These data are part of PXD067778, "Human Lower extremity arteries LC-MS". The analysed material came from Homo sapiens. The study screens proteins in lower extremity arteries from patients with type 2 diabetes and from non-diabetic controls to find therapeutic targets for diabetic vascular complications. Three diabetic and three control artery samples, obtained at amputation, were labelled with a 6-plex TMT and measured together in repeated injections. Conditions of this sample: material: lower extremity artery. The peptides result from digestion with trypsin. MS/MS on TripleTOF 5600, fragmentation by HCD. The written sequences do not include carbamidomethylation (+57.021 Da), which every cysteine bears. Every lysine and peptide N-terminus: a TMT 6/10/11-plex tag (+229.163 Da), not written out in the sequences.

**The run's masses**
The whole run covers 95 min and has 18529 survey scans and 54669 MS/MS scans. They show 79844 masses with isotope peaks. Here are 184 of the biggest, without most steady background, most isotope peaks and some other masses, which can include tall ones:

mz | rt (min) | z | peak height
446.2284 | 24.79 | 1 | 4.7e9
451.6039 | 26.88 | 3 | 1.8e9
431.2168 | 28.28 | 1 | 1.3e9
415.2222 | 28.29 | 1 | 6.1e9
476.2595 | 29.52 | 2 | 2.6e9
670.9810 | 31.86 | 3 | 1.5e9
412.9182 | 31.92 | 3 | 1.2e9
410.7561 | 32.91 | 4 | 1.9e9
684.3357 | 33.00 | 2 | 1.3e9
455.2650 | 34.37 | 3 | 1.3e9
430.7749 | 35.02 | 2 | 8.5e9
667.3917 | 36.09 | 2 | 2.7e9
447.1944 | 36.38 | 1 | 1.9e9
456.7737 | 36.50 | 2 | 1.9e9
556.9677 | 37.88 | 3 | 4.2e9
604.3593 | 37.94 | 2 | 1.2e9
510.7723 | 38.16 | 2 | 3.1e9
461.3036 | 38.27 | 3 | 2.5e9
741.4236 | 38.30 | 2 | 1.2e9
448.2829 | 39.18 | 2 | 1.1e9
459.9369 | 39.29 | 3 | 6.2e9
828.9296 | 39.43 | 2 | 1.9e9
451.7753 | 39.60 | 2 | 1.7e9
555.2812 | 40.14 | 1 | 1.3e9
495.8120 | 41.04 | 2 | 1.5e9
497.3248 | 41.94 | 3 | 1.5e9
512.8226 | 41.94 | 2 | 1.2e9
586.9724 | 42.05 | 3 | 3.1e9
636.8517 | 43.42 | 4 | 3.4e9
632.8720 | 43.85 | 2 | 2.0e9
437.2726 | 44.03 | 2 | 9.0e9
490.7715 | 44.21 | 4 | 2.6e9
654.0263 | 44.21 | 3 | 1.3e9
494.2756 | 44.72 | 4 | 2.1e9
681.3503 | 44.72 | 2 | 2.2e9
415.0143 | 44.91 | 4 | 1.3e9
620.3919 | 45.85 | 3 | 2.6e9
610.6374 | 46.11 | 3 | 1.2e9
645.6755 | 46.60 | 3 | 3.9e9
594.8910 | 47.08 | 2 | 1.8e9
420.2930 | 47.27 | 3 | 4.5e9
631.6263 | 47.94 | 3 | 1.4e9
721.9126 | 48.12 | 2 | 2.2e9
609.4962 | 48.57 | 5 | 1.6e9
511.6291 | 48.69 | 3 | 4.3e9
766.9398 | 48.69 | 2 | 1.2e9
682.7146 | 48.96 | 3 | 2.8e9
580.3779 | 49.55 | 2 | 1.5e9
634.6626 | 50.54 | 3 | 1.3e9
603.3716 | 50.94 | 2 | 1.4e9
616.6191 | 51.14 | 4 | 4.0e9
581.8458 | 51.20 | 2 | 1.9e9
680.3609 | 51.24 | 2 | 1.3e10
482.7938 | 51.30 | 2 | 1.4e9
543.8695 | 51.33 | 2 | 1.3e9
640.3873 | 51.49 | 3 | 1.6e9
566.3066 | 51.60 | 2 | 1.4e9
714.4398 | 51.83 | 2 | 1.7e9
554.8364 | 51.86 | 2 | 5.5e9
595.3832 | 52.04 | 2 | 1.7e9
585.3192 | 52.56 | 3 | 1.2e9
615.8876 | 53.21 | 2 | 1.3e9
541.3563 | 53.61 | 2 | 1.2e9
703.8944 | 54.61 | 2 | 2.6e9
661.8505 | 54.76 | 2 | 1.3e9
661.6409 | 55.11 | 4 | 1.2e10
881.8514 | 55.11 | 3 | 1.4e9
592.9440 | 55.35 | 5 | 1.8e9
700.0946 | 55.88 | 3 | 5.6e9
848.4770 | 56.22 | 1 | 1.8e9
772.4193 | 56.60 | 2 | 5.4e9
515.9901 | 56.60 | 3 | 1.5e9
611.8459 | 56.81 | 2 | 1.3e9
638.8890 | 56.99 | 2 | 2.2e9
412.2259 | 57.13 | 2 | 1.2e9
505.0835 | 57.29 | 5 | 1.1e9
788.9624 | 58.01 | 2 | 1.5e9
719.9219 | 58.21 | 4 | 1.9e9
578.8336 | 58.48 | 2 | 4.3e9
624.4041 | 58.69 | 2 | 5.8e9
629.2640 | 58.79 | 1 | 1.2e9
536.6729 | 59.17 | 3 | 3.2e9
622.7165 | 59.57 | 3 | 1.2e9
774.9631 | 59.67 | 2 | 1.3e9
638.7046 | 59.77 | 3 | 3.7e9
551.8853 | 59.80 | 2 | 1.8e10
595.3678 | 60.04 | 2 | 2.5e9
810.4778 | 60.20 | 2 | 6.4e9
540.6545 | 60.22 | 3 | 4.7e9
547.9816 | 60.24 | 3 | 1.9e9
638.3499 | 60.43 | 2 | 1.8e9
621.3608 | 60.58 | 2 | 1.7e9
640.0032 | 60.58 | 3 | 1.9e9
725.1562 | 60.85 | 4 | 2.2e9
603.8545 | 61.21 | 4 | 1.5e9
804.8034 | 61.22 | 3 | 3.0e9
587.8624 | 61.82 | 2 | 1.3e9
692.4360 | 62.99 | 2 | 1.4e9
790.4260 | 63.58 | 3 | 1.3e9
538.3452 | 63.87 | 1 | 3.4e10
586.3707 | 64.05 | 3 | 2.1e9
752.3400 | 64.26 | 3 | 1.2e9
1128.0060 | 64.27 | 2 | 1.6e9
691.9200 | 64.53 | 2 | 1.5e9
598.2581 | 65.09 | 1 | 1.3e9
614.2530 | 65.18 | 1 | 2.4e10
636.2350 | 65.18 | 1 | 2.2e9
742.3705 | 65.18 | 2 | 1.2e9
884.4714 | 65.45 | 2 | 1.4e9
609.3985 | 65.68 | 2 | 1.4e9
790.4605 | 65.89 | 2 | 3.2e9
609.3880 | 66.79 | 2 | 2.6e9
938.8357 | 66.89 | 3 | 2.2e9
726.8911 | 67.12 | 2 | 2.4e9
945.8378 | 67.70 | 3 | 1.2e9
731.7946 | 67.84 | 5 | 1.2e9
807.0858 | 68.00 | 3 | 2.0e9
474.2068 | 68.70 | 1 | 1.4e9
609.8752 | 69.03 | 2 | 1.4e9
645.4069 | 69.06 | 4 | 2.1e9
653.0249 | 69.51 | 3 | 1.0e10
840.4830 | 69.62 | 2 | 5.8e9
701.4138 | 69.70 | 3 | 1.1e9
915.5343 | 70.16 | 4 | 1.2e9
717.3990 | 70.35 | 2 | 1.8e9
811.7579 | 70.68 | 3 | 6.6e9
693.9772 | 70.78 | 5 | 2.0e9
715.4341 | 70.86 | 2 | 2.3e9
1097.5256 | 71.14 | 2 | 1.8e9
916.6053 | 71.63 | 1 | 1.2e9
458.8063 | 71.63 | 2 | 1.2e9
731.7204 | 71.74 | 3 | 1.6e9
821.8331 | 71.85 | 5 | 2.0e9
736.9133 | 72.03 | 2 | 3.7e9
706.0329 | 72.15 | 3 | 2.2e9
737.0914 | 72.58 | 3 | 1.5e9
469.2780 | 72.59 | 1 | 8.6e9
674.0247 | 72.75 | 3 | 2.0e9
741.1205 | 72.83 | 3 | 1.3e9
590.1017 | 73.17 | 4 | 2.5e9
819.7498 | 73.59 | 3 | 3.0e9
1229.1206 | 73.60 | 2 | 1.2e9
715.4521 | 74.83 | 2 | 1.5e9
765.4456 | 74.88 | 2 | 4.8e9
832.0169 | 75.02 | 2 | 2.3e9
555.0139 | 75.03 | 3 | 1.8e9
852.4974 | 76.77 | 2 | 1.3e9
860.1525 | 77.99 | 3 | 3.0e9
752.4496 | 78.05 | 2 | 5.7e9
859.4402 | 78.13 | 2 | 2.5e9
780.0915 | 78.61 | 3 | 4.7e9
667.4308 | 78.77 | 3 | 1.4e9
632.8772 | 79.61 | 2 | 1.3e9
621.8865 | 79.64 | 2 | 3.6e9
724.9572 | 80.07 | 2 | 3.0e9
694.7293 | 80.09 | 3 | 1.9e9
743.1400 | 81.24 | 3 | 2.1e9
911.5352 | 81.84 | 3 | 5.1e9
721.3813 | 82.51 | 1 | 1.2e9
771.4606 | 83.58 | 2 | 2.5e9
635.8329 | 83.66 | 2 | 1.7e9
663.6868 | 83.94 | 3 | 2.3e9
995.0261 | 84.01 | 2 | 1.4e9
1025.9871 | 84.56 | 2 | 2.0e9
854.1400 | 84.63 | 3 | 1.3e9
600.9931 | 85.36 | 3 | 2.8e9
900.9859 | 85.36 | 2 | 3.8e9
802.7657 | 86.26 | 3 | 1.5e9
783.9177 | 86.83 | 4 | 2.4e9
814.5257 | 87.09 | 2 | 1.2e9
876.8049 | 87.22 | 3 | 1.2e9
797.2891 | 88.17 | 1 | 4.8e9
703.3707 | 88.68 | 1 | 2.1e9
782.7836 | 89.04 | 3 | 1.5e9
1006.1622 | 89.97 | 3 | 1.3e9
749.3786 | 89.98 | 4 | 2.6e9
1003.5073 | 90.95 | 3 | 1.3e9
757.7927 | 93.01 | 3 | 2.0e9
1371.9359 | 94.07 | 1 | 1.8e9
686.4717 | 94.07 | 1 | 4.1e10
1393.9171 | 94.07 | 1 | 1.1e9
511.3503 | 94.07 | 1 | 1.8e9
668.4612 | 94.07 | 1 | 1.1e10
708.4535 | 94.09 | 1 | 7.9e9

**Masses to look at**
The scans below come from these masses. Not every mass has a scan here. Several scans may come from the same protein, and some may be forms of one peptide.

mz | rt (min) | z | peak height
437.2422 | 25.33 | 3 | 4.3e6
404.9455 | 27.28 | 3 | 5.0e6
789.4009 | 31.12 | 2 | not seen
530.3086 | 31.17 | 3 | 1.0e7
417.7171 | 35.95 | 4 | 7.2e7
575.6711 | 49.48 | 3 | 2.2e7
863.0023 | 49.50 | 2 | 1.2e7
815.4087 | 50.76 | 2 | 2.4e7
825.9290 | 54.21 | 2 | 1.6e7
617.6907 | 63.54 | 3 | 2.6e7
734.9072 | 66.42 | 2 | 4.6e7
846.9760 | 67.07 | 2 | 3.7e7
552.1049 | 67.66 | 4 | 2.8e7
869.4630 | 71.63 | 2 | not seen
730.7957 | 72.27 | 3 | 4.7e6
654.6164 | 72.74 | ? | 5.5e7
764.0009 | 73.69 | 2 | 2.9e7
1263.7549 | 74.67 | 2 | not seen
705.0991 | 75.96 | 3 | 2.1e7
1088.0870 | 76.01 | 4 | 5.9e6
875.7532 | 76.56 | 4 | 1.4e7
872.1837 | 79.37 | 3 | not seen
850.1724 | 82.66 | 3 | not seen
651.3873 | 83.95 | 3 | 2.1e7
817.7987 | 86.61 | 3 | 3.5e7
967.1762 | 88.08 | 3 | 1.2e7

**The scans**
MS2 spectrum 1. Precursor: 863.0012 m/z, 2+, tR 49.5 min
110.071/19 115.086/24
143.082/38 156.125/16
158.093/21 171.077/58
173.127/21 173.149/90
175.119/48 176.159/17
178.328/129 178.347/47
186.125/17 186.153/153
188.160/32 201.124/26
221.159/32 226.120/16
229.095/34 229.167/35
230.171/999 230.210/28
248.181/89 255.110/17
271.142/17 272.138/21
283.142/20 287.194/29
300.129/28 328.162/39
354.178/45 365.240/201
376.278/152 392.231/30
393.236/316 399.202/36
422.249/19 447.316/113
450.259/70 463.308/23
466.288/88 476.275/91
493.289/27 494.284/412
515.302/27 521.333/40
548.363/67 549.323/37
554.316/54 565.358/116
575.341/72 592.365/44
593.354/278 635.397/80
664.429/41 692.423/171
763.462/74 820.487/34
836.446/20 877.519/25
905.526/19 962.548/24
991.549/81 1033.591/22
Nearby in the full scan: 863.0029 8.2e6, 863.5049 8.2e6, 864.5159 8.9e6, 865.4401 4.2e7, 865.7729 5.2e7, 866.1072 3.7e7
Matched peaks: 230.17 = whole tag | 494.28 = b2 | 393.24 = b1 | 593.35 = b3 | 365.24 = a1 | 692.42 = b4 | 376.28 = y1 | 565.36 = a3 | 447.32 = y2 | 476.28 = b2-H2O | 466.29 = a2 | 991.55 = b8 | 635.40 = y4 | 763.46 = b5 | 575.34 = b3-H2O | 548.36 = y3 | 664.43 = a4 | 328.16 = internal GGNV | 820.49 = b6 | 229.10 = internal GGN | 201.12 = internal TV | 962.55 = y8 | 1033.59 = y9 | 905.53 = y7 | 271.14 = internal GNV
Leading candidate: YTVVAGGNVSTAK
Confidence: 99%
Other possibilities: none

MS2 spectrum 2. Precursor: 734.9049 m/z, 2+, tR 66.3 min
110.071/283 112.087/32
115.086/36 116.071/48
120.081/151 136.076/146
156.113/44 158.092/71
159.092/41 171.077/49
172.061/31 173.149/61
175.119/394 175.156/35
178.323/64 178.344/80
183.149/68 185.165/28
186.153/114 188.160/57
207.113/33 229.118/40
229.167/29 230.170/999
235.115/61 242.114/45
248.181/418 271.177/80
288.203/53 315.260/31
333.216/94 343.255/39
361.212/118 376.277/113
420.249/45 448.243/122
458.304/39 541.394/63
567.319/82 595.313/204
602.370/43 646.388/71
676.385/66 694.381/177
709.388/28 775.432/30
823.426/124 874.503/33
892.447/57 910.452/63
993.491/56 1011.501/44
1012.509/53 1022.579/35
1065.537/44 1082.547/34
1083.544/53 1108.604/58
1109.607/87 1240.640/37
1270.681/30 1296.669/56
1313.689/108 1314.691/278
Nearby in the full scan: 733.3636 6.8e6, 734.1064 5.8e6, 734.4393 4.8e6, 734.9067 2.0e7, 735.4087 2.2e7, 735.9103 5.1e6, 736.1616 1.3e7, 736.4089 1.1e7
Matched peaks: 230.17 = whole tag | 175.12 = y1 | 595.31 = b3 | 694.38 = b4 | 120.08 = imm F | 823.43 = b5 | 448.24 = b2 | 361.21 = b1 | 333.22 = a1 | 567.32 = a3 | 271.18 = y2-NH3 | 646.39 = y6 | 158.09 = y1-NH3 | 910.45 = b6 | 1108.60 = y10 | 892.45 = b6-H2O | 993.49 = b7-H2O | 288.20 = y2 | 1012.51 = b7 isotope | 420.25 = a2 | 1011.50 = b7 | 458.30 = y4 | 1082.55 = b8 | 874.50 = y8 | 112.09 = imm R-NH3 | 775.43 = y7
Leading candidate: MSFVESTAVLR
Confidence: 99%
Other possibilities: none

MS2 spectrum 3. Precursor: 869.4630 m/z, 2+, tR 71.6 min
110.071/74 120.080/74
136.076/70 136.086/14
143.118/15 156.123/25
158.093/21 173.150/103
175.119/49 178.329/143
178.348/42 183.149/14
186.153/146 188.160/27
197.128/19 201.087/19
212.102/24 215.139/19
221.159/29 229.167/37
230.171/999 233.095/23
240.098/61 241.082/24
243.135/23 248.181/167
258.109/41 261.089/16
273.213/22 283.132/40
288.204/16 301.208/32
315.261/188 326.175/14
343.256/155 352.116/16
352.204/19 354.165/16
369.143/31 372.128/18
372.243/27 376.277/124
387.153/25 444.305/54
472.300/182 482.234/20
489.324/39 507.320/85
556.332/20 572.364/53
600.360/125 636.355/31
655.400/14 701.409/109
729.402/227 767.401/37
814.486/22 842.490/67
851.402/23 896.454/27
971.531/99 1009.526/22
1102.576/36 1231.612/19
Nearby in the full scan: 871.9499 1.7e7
Matched peaks: 230.17 = whole tag | 729.40 = b4 | 315.26 = a1 | 472.30 = b2 | 343.26 = b1 | 600.36 = b3 | 376.28 = y1 | 701.41 = a4 | 971.53 = b6 | 507.32 = y2 | 842.49 = b5 | 444.31 = a2 | 572.36 = a3 | 767.40 = y4 | 1102.58 = b7 | 636.36 = y3 | 369.14 = internal EQE-H2O | 896.45 = y5 | 387.15 = internal EQE | 1009.53 = y6 | 1231.61 = b8
Leading candidate: IEQEIEMEMK
Confidence: 99%
Other possibilities: none

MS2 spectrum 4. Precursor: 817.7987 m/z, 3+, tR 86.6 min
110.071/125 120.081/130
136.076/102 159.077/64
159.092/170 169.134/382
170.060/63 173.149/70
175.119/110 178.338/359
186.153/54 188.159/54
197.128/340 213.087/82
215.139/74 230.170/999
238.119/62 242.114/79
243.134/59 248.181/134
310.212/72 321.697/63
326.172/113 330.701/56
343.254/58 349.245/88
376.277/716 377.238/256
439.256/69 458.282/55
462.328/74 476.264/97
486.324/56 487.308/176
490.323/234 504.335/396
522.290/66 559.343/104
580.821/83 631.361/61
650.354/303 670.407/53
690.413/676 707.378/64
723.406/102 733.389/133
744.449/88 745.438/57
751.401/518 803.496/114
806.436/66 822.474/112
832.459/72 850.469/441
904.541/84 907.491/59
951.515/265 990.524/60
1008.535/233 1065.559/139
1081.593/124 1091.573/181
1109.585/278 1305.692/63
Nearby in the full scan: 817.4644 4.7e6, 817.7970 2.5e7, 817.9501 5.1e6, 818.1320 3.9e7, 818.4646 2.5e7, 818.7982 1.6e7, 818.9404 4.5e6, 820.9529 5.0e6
Matched peaks: 230.17 = whole tag | 376.28 = y1 | 690.41 = y3 | 751.40 = b4 | 850.47 = b5 | 504.34 = y2 | 169.13 = internal PV-CO | 197.13 = internal PV | 650.35 = b3 | 1109.59 = b8 | 951.52 = b6 | 377.24 = b1 | 490.32 = b2 | 1008.54 = b7 | 1091.57 = b8-H2O | 487.31 = y2-NH3 | 159.09 = imm W | 733.39 = b4-H2O | 120.08 = imm F | 1081.59 = a8 | 803.50 = y4 | 822.47 = a5 | 723.41 = a4 | 349.25 = a1 | 904.54 = y5 | 462.33 = a2 | 215.14 = internal TI | 832.46 = b5-H2O | 310.21 = internal PVI | 439.26 = internal PVIE | 159.08 = internal TG | 1305.69 = b10 | 990.52 = b7-H2O | 243.13 = internal IE | 486.32 = y2-H2O
Leading candidate: FICTVTGTPVIETIWQK
Confidence: 99%
Other possibilities: none

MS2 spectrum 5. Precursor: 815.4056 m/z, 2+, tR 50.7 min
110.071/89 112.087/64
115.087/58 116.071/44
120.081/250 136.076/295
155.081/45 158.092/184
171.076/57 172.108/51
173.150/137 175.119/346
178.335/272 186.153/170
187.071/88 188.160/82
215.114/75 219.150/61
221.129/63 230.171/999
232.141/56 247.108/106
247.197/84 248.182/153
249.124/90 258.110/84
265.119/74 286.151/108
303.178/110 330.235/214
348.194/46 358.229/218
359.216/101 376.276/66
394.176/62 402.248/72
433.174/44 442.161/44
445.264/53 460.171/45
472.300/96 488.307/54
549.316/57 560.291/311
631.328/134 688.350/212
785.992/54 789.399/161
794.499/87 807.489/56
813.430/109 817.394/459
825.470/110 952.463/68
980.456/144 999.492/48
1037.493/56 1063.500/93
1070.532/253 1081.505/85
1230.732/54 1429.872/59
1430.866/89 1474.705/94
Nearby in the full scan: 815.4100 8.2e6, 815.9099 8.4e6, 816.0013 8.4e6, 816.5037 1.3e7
Matched peaks: 230.17 = whole tag | 817.39 = b6 | 175.12 = y1 | 560.29 = b3 | 136.08 = imm Y | 1070.53 = y10 | 120.08 = imm F | 358.23 = b1 | 330.24 = a1 | 688.35 = b5 | 158.09 = y1-NH3 | 789.40 = a6 | 980.46 = b7 | 631.33 = b4 | 303.18 = y3 | 813.43 = y7 | 286.15 = y3-NH3 | 247.11 = internal YT-H2O | 1063.50 = b8-H2O | 249.12 = internal TF | 187.07 = internal DA | 1081.51 = b8 | 258.11 = internal AGE | 215.11 = y2-NH3 | 265.12 = internal YT | 402.25 = y4 | 952.46 = a7 | 112.09 = imm R-NH3 | 221.13 = internal TF-CO | 549.32 = y5 | 232.14 = y2 | 445.26 = b2 | 999.49 = y9 | 348.19 = internal TFV
Leading candidate: QSDAGEYTFVAGR
Confidence: 99%
Other possibilities: none

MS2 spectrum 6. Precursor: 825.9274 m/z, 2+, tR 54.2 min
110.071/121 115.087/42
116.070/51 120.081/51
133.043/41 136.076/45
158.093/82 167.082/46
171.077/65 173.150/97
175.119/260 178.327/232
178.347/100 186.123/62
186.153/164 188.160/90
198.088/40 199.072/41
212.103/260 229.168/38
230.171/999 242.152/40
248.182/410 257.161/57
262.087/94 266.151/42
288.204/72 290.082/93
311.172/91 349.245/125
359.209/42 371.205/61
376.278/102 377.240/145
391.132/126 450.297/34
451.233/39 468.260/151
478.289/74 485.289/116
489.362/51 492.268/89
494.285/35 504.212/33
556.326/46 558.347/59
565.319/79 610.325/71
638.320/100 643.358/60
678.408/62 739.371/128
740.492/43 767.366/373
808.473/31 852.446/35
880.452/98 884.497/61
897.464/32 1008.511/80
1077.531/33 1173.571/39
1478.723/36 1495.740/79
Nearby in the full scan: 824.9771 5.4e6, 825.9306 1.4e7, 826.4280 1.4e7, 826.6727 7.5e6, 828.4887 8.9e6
Matched peaks: 230.17 = whole tag | 767.37 = b4 | 175.12 = y1 | 468.26 = y4-NH3 | 377.24 = b1 | 739.37 = a4 | 391.13 = internal TCE | 349.25 = a1 | 485.29 = y4 | 638.32 = b3 | 880.45 = b5 | 311.17 = internal PNV | 158.09 = y1-NH3 | 1008.51 = b6 | 478.29 = b2 | 610.33 = a3 | 371.21 = y3-NH3 | 884.50 = y8 | 643.36 = y6 | 257.16 = y2-NH3 | 120.08 = imm F | 556.33 = y5 | 133.04 = imm C(cam) | 1173.57 = y10 | 450.30 = a2 | 504.21 = internal TCEI | 1077.53 = b7-H2O
Leading candidate: FTCEIQSAPNVR
Confidence: 99%
Other possibilities: none

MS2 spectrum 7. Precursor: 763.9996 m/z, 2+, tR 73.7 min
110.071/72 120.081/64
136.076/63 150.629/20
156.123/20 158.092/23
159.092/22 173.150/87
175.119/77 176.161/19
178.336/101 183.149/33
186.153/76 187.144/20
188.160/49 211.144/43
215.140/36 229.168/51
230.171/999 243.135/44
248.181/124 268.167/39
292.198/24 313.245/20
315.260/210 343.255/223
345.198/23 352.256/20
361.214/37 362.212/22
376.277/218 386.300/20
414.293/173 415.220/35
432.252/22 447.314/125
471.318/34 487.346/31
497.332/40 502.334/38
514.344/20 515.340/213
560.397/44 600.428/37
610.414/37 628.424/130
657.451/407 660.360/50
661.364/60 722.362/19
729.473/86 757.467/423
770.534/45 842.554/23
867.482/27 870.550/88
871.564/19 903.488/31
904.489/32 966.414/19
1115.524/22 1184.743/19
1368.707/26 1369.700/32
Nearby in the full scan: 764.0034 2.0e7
Matched peaks: 230.17 = whole tag | 757.47 = b5 | 657.45 = y4 | 343.26 = b1 | 376.28 = y1 | 515.34 = b3 | 315.26 = a1 | 414.29 = b2 | 628.42 = b4 | 447.31 = y2 | 870.55 = b6 | 729.47 = a5 | 770.53 = y5 | 560.40 = y3 | 243.14 = internal LE | 211.14 = internal IP | 497.33 = b3-H2O | 610.41 = b4-H2O | 600.43 = a4 | 215.14 = internal TL | 415.22 = internal ATLE | 183.15 = internal IP-CO | 487.35 = a3 | 842.55 = a6 | 187.14 = internal TL-CO | 386.30 = a2 | 1184.74 = y9
Leading candidate: IATLEIPLAK
Confidence: 99%
Other possibilities: none

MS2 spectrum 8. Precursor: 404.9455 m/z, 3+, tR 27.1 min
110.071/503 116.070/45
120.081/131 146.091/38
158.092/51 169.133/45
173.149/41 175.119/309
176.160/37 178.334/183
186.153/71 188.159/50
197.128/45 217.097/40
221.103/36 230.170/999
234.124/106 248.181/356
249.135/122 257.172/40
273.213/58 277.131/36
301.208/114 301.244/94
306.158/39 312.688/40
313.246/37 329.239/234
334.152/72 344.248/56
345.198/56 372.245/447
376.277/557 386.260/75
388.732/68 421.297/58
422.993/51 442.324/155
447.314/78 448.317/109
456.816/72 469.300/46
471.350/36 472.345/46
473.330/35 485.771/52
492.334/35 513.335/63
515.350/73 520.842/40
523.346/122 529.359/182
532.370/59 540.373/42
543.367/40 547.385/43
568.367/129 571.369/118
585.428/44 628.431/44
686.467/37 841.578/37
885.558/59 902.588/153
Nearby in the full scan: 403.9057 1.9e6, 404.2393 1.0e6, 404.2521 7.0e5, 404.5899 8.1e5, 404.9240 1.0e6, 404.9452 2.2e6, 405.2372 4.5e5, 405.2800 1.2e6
Matched peaks: 230.17 = whole tag | 372.25 = b2 | 175.12 = y1 | 568.37 = b4 | 301.21 = b1 | 515.35 = y2-NH3 | 456.82 = y6^2+ | 532.37 = y2 | 273.21 = a1 | 421.30 = y5^2+ | 344.25 = a2 | 158.09 = y1-NH3 | 469.30 = b3 | 628.43 = y3-NH3 | 540.37 = a4 | 841.58 = y5
Leading candidate: AAPVIKR
Confidence: 99%
Other possibilities: none

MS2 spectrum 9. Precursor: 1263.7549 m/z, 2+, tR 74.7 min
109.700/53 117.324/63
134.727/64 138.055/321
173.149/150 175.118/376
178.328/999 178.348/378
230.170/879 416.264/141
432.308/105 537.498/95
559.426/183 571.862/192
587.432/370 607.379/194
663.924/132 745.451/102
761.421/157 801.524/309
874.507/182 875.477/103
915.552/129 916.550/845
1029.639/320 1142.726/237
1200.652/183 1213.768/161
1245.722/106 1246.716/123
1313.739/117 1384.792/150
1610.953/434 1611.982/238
Matched peaks: 230.17 = whole tag | 916.55 = b4 | 1610.95 = y16 | 175.12 = y1 | 587.43 = b1 | 1029.64 = b5 | 801.52 = b3 | 1142.73 = b6 | 559.43 = a1 | 1200.65 = y12 | 1213.77 = b7 | 1384.79 = y14 | 416.26 = y4 | 1313.74 = y13
Leading candidate: KVDDLIALGGQTVTLQAAVR
Confidence: 90%
Other possibilities: none

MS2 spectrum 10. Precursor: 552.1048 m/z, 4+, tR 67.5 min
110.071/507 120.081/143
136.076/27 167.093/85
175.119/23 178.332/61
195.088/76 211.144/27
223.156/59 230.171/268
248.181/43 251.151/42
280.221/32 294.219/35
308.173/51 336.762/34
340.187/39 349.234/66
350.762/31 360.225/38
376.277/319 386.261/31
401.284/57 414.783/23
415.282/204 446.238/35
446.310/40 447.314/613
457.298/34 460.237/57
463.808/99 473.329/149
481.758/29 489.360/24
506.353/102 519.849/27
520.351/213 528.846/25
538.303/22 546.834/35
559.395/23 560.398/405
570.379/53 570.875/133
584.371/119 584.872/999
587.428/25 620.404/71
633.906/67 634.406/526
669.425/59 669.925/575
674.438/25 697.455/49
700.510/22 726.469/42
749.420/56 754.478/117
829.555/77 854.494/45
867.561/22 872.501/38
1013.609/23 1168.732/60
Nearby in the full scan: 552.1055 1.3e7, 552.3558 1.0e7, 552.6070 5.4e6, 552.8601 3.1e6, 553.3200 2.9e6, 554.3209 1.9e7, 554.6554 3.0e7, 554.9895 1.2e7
Matched peaks: 584.87 = b6^2+ | 447.31 = y2 | 669.93 = b8^2+ | 634.41 = b7^2+ | 110.07 = imm H | 560.40 = y3 | 376.28 = y1 | 230.17 = whole tag | 520.35 = b5^2+ | 415.28 = b3^2+ | 754.48 = y5 | 463.81 = b4^2+ | 167.09 = internal GH-CO | 829.56 = b3 | 195.09 = internal GH | 349.23 = y4^2+ | 1168.73 = b6 | 223.16 = internal HL-CO | 308.17 = internal LGH | 697.46 = y4 | 726.47 = b9^2+ | 251.15 = internal HL | 340.19 = internal IEP | 294.22 = b1^2+ | 350.76 = b2^2+ | 211.14 = internal PL | 587.43 = b1 | 700.51 = b2 | 867.56 = y6
Leading candidate: KIEPLEVALGHLAK
Confidence: 99%
Other possibilities: none

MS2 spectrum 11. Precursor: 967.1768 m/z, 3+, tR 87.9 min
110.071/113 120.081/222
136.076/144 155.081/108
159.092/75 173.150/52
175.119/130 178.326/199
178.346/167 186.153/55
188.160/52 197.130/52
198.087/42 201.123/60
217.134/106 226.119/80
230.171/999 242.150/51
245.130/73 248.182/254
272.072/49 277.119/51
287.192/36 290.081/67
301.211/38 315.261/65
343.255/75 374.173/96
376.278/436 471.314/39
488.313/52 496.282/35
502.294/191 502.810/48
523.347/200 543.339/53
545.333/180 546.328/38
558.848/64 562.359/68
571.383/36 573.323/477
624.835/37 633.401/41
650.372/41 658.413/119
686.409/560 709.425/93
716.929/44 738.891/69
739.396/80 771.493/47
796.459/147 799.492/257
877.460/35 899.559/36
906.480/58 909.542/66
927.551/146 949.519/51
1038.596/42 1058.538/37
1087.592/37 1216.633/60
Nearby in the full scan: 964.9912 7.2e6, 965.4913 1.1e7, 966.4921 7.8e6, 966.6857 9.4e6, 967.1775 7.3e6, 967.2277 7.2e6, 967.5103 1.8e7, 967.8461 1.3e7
Matched peaks: 230.17 = whole tag | 686.41 = b5 | 573.32 = b4 | 376.28 = y1 | 799.49 = b6 | 120.08 = imm F | 523.35 = y2 | 796.46 = y4 | 927.55 = b7 | 658.41 = a5 | 374.17 = internal PFE | 709.43 = y3 | 159.09 = imm W | 909.54 = y5 | 1216.63 = b9 | 771.49 = a6 | 1038.60 = y6 | 1087.59 = b8 | 287.19 = b1 | 899.56 = a7
Leading candidate: GTNALLQCEVSGTGPFEISWFK
Confidence: 99%
Other possibilities: none

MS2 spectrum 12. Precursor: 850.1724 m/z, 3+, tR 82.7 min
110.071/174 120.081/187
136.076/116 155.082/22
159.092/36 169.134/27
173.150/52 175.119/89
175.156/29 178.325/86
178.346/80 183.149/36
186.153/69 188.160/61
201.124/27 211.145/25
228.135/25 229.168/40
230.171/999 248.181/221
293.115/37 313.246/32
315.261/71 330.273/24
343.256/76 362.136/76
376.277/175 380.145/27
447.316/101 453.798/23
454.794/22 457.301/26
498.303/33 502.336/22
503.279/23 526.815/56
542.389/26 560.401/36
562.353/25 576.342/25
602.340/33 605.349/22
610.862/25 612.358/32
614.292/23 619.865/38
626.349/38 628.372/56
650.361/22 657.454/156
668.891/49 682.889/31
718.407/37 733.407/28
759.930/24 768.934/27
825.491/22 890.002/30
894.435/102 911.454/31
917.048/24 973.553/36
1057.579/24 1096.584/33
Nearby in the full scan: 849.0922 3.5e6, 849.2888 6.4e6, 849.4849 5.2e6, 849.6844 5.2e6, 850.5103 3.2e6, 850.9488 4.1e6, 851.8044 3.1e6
Compared with scan 7, the neutral mass is about 1021.51 Da heavier. Shared peaks include that scan's b1, y1, y2, y3 and y4.
Matched peaks: 230.17 = whole tag | 120.08 = imm F | 376.28 = y1 | 657.45 = y4 | 894.44 = b5 | 447.32 = y2 | 343.26 = b1 | 315.26 = a1 | 626.35 = b6^2+ | 718.41 = b8^2+ | 560.40 = y3 | 602.34 = internal EDK | 682.89 = b7^2+ | 890.00 = b11^2+ | 768.93 = b9^2+ | 542.39 = y3-H2O | 759.93 = b9-H2O^2+ | 650.36 = b3
Leading candidate: ICFEDKIATLEIPLAK
Confidence: 99%
Other possibilities: none

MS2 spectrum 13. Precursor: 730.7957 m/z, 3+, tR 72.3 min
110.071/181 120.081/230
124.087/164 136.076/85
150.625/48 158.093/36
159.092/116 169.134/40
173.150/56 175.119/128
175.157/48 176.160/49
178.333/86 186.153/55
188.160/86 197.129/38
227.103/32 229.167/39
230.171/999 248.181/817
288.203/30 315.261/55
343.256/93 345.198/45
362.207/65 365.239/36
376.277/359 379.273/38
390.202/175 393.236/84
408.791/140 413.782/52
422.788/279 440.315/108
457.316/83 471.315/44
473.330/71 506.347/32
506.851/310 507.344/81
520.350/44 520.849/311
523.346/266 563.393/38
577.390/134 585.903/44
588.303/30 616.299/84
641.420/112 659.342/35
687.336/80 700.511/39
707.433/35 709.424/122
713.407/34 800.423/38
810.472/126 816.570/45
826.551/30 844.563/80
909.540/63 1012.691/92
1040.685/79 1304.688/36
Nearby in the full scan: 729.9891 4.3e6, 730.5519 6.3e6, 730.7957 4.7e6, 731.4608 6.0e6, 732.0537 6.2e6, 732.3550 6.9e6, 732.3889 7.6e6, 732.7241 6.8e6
Matched peaks: 230.17 = whole tag | 376.28 = y1 | 520.85 = b6^2+ | 422.79 = b4^2+ | 523.35 = y2 | 120.08 = imm F | 577.39 = b7^2+ | 810.47 = y4 | 709.42 = y3 | 159.09 = imm W | 641.42 = b8^2+ | 343.26 = b1 | 1012.69 = a6 | 844.56 = b4 | 1040.69 = b6 | 909.54 = y5 | 315.26 = a1 | 413.78 = b4-H2O^2+ | 816.57 = a4 | 471.32 = b5^2+ | 700.51 = b2 | 379.27 = b3^2+ | 826.55 = b4-H2O
Leading candidate: LKGSPVIQVTWFK
Confidence: 99%
Other possibilities: none

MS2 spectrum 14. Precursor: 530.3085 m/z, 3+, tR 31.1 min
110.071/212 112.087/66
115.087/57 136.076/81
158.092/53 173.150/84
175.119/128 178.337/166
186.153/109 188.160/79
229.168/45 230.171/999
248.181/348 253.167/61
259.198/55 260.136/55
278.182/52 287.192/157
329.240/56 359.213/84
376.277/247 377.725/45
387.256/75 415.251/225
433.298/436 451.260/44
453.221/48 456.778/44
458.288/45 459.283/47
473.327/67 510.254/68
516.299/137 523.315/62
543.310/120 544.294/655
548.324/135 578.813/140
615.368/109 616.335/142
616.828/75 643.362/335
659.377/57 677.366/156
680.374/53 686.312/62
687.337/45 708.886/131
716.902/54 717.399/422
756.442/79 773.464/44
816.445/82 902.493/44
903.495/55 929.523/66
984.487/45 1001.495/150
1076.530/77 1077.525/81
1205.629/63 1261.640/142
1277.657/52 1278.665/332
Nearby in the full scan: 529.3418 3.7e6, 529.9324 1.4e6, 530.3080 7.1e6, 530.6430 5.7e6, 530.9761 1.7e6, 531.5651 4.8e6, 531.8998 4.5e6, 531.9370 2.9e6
Matched peaks: 230.17 = whole tag | 544.29 = b3 | 433.30 = y2 | 643.36 = b4 | 376.28 = y1 | 415.25 = b2 | 287.19 = b1 | 677.37 = y4 | 578.81 = b8^2+ | 516.30 = a3 | 548.32 = y3 | 615.37 = a4 | 816.45 = y5-NH3 | 756.44 = b5 | 387.26 = a2 | 112.09 = imm R-NH3 | 929.52 = y6-NH3 | 523.32 = y7^2+ | 259.20 = a1 | 456.78 = b6^2+
Leading candidate: GQEVIREDGK
Confidence: 99%
Other possibilities: none

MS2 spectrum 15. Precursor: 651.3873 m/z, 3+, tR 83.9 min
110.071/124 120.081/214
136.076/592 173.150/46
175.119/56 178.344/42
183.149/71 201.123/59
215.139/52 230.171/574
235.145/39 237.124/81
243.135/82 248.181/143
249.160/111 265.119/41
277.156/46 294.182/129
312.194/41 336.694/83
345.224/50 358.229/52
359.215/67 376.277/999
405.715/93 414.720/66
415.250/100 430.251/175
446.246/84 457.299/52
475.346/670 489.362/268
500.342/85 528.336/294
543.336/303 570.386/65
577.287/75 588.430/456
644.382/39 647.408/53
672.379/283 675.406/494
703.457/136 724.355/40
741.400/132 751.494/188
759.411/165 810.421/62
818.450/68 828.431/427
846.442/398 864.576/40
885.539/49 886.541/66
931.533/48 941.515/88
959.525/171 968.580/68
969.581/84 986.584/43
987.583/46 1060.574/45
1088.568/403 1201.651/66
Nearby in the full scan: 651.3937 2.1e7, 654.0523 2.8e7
Matched peaks: 376.28 = y1 | 475.35 = y2 | 136.08 = imm Y | 230.17 = whole tag | 588.43 = y3 | 828.43 = b6-H2O | 1088.57 = b8 | 846.44 = b6 | 543.34 = b3 | 672.38 = b4 | 751.49 = y4 | 430.25 = b2 | 959.53 = b7 | 759.41 = b5 | 741.40 = b5-H2O | 249.16 = internal LY-CO | 941.52 = b7-H2O | 243.14 = internal LE | 818.45 = a6 | 359.22 = b1 | 1201.65 = b9 | 201.12 = internal SL | 215.14 = internal LE-CO | 931.53 = a7 | 277.16 = internal LY | 1060.57 = a8 | 864.58 = y5 | 644.38 = a4
Leading candidate: EALESSLELYLVK
Confidence: 99%
Other possibilities: none

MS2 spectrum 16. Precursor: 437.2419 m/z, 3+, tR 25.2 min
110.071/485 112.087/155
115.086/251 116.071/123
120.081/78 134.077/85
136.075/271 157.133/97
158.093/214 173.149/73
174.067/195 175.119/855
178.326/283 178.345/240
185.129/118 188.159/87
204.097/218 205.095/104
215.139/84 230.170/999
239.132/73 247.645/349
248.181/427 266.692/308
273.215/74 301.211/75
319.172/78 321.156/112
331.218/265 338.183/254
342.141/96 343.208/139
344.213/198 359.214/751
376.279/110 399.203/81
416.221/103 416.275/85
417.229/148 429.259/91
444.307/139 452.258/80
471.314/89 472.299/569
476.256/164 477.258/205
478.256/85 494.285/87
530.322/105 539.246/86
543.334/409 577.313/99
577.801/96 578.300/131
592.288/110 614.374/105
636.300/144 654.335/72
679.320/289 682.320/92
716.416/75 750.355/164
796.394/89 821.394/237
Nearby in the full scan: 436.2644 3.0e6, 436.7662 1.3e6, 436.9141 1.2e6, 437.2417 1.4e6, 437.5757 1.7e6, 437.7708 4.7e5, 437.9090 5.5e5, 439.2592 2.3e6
Matched peaks: 230.17 = whole tag | 175.12 = y1 | 359.21 = b1 | 472.30 = b2 | 543.33 = b3 | 247.65 = y3^2+ | 679.32 = y5-NH3 | 136.08 = imm Y | 331.22 = a1 | 338.18 = y2 | 821.39 = y7-NH3 | 158.09 = y1-NH3 | 477.26 = y3-NH3 | 750.36 = y6-NH3 | 476.26 = y8^2+ | 112.09 = imm R-NH3 | 444.31 = a2 | 185.13 = internal IA | 321.16 = y2-NH3 | 592.29 = y4-NH3 | 614.37 = b4 | 157.13 = internal IA-CO | 494.29 = y3 | 478.26 = b7-NH3^2+ | 239.13 = y3-NH3^2+
Leading candidate: EIAASDRYR
Confidence: 99%
Other possibilities: none

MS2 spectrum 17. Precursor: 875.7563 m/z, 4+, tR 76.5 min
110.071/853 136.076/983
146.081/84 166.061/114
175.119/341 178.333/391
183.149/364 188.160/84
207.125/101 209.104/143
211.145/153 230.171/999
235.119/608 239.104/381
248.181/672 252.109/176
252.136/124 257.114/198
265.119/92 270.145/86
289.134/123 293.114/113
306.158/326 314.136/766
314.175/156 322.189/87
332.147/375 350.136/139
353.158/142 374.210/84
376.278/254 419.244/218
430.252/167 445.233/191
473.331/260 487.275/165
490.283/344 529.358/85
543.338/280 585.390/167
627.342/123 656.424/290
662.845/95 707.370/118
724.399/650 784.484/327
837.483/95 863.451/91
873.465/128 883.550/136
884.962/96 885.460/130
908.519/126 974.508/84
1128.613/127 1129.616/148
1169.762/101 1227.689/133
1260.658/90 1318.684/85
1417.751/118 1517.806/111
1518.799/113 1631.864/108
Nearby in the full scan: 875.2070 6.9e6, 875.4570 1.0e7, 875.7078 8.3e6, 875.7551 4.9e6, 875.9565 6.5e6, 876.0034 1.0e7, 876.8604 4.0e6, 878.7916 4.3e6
Matched peaks: 230.17 = whole tag | 136.08 = imm Y | 784.48 = b5 | 656.42 = b4 | 543.34 = b3 | 473.33 = y2 | 376.28 = y1 | 585.39 = y6^2+ | 430.25 = b2 | 883.55 = b6 | 1227.69 = b10 | 252.14 = internal PAT-H2O | 1169.76 = y6 | 270.15 = internal PAT
Leading candidate: AELIQVTAGDPATLEYTVAGTPELKPK
Confidence: 90%
Other possibilities: none

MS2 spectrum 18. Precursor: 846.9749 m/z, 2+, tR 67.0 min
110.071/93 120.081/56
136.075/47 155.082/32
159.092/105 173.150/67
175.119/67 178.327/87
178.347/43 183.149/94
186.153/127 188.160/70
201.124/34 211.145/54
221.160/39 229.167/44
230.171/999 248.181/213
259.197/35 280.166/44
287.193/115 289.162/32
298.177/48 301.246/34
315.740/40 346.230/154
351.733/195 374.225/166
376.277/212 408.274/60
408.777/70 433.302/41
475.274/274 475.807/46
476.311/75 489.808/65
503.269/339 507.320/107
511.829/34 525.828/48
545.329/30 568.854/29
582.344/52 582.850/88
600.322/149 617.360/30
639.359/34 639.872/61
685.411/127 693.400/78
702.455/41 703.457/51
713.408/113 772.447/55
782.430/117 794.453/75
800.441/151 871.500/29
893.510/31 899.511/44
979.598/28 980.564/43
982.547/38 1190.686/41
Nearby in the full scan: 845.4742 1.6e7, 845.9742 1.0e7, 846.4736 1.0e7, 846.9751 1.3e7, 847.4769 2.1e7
Matched peaks: 230.17 = whole tag | 503.27 = b3 | 475.27 = a3 | 376.28 = y1 | 374.23 = b2 | 346.23 = a2 | 800.44 = b6 | 600.32 = b4 | 685.41 = a5 | 782.43 = b6-H2O | 287.19 = b1 | 713.41 = b5 | 507.32 = y2 | 159.09 = imm W | 693.40 = y3 | 794.45 = y4 | 772.45 = a6 | 298.18 = internal PIS | 899.51 = b7 | 280.17 = internal PIS-H2O | 1190.69 = y8 | 982.55 = b8-H2O | 259.20 = a1 | 893.51 = y5
Leading candidate: GSEPISVTWMK
Confidence: 99%
Other possibilities: none

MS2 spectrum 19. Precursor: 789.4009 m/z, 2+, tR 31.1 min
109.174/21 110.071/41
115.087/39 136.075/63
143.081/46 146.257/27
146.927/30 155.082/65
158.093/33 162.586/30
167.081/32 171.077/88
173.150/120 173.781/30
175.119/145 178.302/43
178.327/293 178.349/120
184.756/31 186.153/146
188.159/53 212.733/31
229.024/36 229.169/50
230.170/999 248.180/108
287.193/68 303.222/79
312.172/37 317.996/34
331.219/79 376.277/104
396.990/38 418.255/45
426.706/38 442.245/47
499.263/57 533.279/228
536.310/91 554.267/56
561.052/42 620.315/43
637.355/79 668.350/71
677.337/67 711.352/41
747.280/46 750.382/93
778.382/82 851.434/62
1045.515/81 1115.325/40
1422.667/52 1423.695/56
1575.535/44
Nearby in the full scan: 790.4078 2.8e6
Matched peaks: 230.17 = whole tag | 533.28 = b3 | 376.28 = y1 | 750.38 = a6 | 536.31 = y2 | 778.38 = b6 | 1045.52 = y7 | 331.22 = b1 | 303.22 = a1 | 637.36 = y3 | 677.34 = b5 | 136.08 = imm Y | 418.26 = b2 | 620.32 = b4
Leading candidate: TSDSGTYTCK
Confidence: 99%
Other possibilities: none

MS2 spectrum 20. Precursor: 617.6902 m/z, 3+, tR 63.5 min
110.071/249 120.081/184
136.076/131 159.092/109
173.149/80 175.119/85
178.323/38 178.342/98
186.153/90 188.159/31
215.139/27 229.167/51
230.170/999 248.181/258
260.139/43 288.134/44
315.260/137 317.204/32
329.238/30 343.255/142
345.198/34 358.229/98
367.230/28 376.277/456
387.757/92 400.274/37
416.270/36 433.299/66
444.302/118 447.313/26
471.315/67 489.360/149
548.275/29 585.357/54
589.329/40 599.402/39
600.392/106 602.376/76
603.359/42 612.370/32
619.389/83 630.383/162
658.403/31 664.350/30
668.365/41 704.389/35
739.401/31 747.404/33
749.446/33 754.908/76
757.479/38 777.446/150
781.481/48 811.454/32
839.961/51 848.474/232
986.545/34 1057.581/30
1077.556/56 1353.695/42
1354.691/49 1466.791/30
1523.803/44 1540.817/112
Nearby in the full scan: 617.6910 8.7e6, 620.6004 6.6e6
Matched peaks: 230.17 = whole tag | 376.28 = y1 | 120.08 = imm F | 630.38 = b3 | 777.45 = b4 | 489.36 = y2 | 343.26 = b1 | 315.26 = a1 | 444.30 = b2 | 159.09 = imm W | 600.39 = y3-H2O | 387.76 = y4^2+ | 754.91 = y10^2+ | 1077.56 = b7 | 288.13 = internal TW | 260.14 = internal TW-CO | 757.48 = y4-NH3 | 704.39 = y9^2+ | 986.55 = y6-NH3 | 612.37 = b3-H2O | 1057.58 = y7-NH3
Leading candidate: ITWFANDREIK
Confidence: 99%
Other possibilities: none

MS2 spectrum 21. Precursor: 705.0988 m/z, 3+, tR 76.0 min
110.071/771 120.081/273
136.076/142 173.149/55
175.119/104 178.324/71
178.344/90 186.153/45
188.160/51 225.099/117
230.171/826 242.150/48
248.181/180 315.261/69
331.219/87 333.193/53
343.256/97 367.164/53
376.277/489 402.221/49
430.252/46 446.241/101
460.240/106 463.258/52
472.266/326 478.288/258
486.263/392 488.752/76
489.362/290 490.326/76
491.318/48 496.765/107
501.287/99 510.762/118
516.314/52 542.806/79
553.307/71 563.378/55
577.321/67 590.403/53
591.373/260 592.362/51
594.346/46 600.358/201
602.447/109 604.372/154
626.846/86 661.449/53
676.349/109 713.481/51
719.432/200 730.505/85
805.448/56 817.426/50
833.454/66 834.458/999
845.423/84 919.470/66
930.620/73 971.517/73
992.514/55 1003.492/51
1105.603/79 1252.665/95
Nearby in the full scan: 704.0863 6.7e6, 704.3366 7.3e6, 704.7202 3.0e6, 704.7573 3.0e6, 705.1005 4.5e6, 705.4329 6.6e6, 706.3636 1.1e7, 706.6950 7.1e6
Matched peaks: 834.46 = b5 | 230.17 = whole tag | 110.07 = imm H | 376.28 = y1 | 486.26 = b6^2+ | 489.36 = y2 | 120.08 = imm F | 591.37 = b3 | 478.29 = b2 | 719.43 = b4 | 602.45 = y3 | 331.22 = b1 | 626.85 = b9-H2O^2+ | 730.51 = y4 | 542.81 = b7^2+ | 930.62 = y6 | 971.52 = b6 | 563.38 = a3 | 713.48 = y4-NH3 | 817.43 = b5-NH3 | 242.15 = internal IQ
Leading candidate: TFIQDHLVSLQILK
Confidence: 99%
Other possibilities: none

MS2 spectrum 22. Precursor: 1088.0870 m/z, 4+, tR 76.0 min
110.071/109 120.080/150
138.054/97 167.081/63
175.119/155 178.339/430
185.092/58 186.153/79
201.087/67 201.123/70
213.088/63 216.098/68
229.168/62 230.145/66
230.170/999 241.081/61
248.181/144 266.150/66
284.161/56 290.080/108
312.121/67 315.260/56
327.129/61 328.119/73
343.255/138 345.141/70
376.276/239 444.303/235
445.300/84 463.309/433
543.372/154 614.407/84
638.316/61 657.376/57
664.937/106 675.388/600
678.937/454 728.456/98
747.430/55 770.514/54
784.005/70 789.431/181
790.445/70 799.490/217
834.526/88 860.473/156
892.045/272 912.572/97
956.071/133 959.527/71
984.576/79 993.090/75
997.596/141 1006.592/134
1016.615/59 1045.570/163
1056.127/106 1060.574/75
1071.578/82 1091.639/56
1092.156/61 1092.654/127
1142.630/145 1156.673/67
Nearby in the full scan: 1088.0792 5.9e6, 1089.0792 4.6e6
Matched peaks: 230.17 = whole tag | 675.39 = y4 | 678.94 = b10^2+ | 463.31 = y2 | 892.05 = b14^2+ | 376.28 = y1 | 444.30 = b2 | 799.49 = b7 | 789.43 = y5 | 860.47 = y6 | 543.37 = b3 | 120.08 = imm F | 997.60 = b16-H2O^2+ | 343.26 = b1 | 1006.59 = b16^2+ | 956.07 = b15^2+ | 290.08 = internal EC | 1056.13 = b17^2+ | 728.46 = b6 | 912.57 = b8 | 834.53 = b13^2+ | 445.30 = y2-H2O | 614.41 = b4 | 959.53 = y7 | 784.01 = b12^2+ | 345.14 = internal TDQ | 201.12 = internal TV | 216.10 = internal SQ | 201.09 = internal AE | 213.09 = internal PD | 327.13 = internal NPD | 185.09 = internal PD-CO | 657.38 = y4-H2O | 1091.64 = b18^2+ | 315.26 = a1
Leading candidate: LTVAGGAISKPLTDQTVAESQEAVFECEVANPDSK
Confidence: 90%
Other possibilities: none

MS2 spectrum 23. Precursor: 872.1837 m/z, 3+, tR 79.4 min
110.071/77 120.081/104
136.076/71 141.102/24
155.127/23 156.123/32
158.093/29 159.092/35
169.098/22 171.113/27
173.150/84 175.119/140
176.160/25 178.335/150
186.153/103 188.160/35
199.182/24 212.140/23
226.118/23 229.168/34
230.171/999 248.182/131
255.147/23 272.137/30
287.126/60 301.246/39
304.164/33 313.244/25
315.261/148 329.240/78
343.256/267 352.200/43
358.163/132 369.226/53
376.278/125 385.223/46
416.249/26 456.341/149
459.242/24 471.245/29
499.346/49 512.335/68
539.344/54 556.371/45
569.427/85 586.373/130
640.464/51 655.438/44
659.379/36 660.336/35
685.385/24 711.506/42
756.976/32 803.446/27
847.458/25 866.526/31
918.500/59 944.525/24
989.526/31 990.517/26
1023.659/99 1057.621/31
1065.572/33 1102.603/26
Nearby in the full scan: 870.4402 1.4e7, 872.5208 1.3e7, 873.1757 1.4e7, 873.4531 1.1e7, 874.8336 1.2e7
Matched peaks: 230.17 = whole tag | 343.26 = b1 | 456.34 = b2 | 315.26 = a1 | 376.28 = y1 | 569.43 = b3 | 136.08 = imm Y | 539.34 = y2 | 640.46 = b4 | 711.51 = b5 | 756.98 = b10^2+ | 866.53 = prec-NH3^3+ | 989.53 = y6 | 803.45 = y4 | 1102.60 = y7
Leading candidate: LIIAATKLDDIGEYTYK
Confidence: 99%
Other possibilities: none

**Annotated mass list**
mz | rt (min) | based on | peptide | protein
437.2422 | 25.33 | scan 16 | EIAASDRYR | TTN
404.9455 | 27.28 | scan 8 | AAPVIKR | TTN
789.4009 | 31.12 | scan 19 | TSDSGTYTCK | TTN
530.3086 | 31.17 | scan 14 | GQEVIREDGK | TTN
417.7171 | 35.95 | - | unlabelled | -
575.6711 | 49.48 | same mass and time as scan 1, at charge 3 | YTVVAGGNVSTAK | TTN
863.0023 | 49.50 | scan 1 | YTVVAGGNVSTAK | TTN
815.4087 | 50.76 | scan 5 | QSDAGEYTFVAGR | TTN
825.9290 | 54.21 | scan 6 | FTCEIQSAPNVR | TTN
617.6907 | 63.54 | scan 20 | ITWFANDREIK | TTN
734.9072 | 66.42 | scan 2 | MSFVESTAVLR | TTN
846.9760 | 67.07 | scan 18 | GSEPISVTWMK | TTN
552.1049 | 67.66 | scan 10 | KIEPLEVALGHLAK | TTN
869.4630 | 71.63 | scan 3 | IEQEIEMEMK | TTN
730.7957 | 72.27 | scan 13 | LKGSPVIQVTWFK | TTN
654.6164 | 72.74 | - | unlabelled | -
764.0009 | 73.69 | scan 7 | IATLEIPLAK | TTN
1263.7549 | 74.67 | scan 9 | KVDDLIALGGQTVTLQAAVR | TTN
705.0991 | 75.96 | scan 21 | TFIQDHLVSLQILK | TTN
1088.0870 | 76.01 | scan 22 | LTVAGGAISKPLTDQTVAESQEAVFECEVANPDSK | TTN
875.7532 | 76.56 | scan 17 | AELIQVTAGDPATLEYTVAGTPELKPK | TTN
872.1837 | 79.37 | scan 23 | LIIAATKLDDIGEYTYK | TTN
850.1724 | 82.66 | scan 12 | ICFEDKIATLEIPLAK | TTN
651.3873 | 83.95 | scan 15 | EALESSLELYLVK | TTN
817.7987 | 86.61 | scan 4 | FICTVTGTPVIETIWQK | TTN
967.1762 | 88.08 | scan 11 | GTNALLQCEVSGTGPFEISWFK | TTN

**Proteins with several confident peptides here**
- Scans 1, 2, 3, 4, 5, 6, 7, 8, 9, 10, 11, 12, 13, 14, 15, 16, 17, 18, 19, 20, 21, 22 and 23: 23 peptides of Titin (TTN, Q8WZ42). These scans cover residues 2615-2649, 2676-2692, 3127-3139, 3212-3224, 3444-3453, 4381-4413, 4497-4513, 4619-4634, 4688-4700, 4772-4793, 4856-4896, 4950-4976, 5079-5087, 5184-5206, 5258-5268, 5275-5285 and 5368-5381 of its 34350 residues.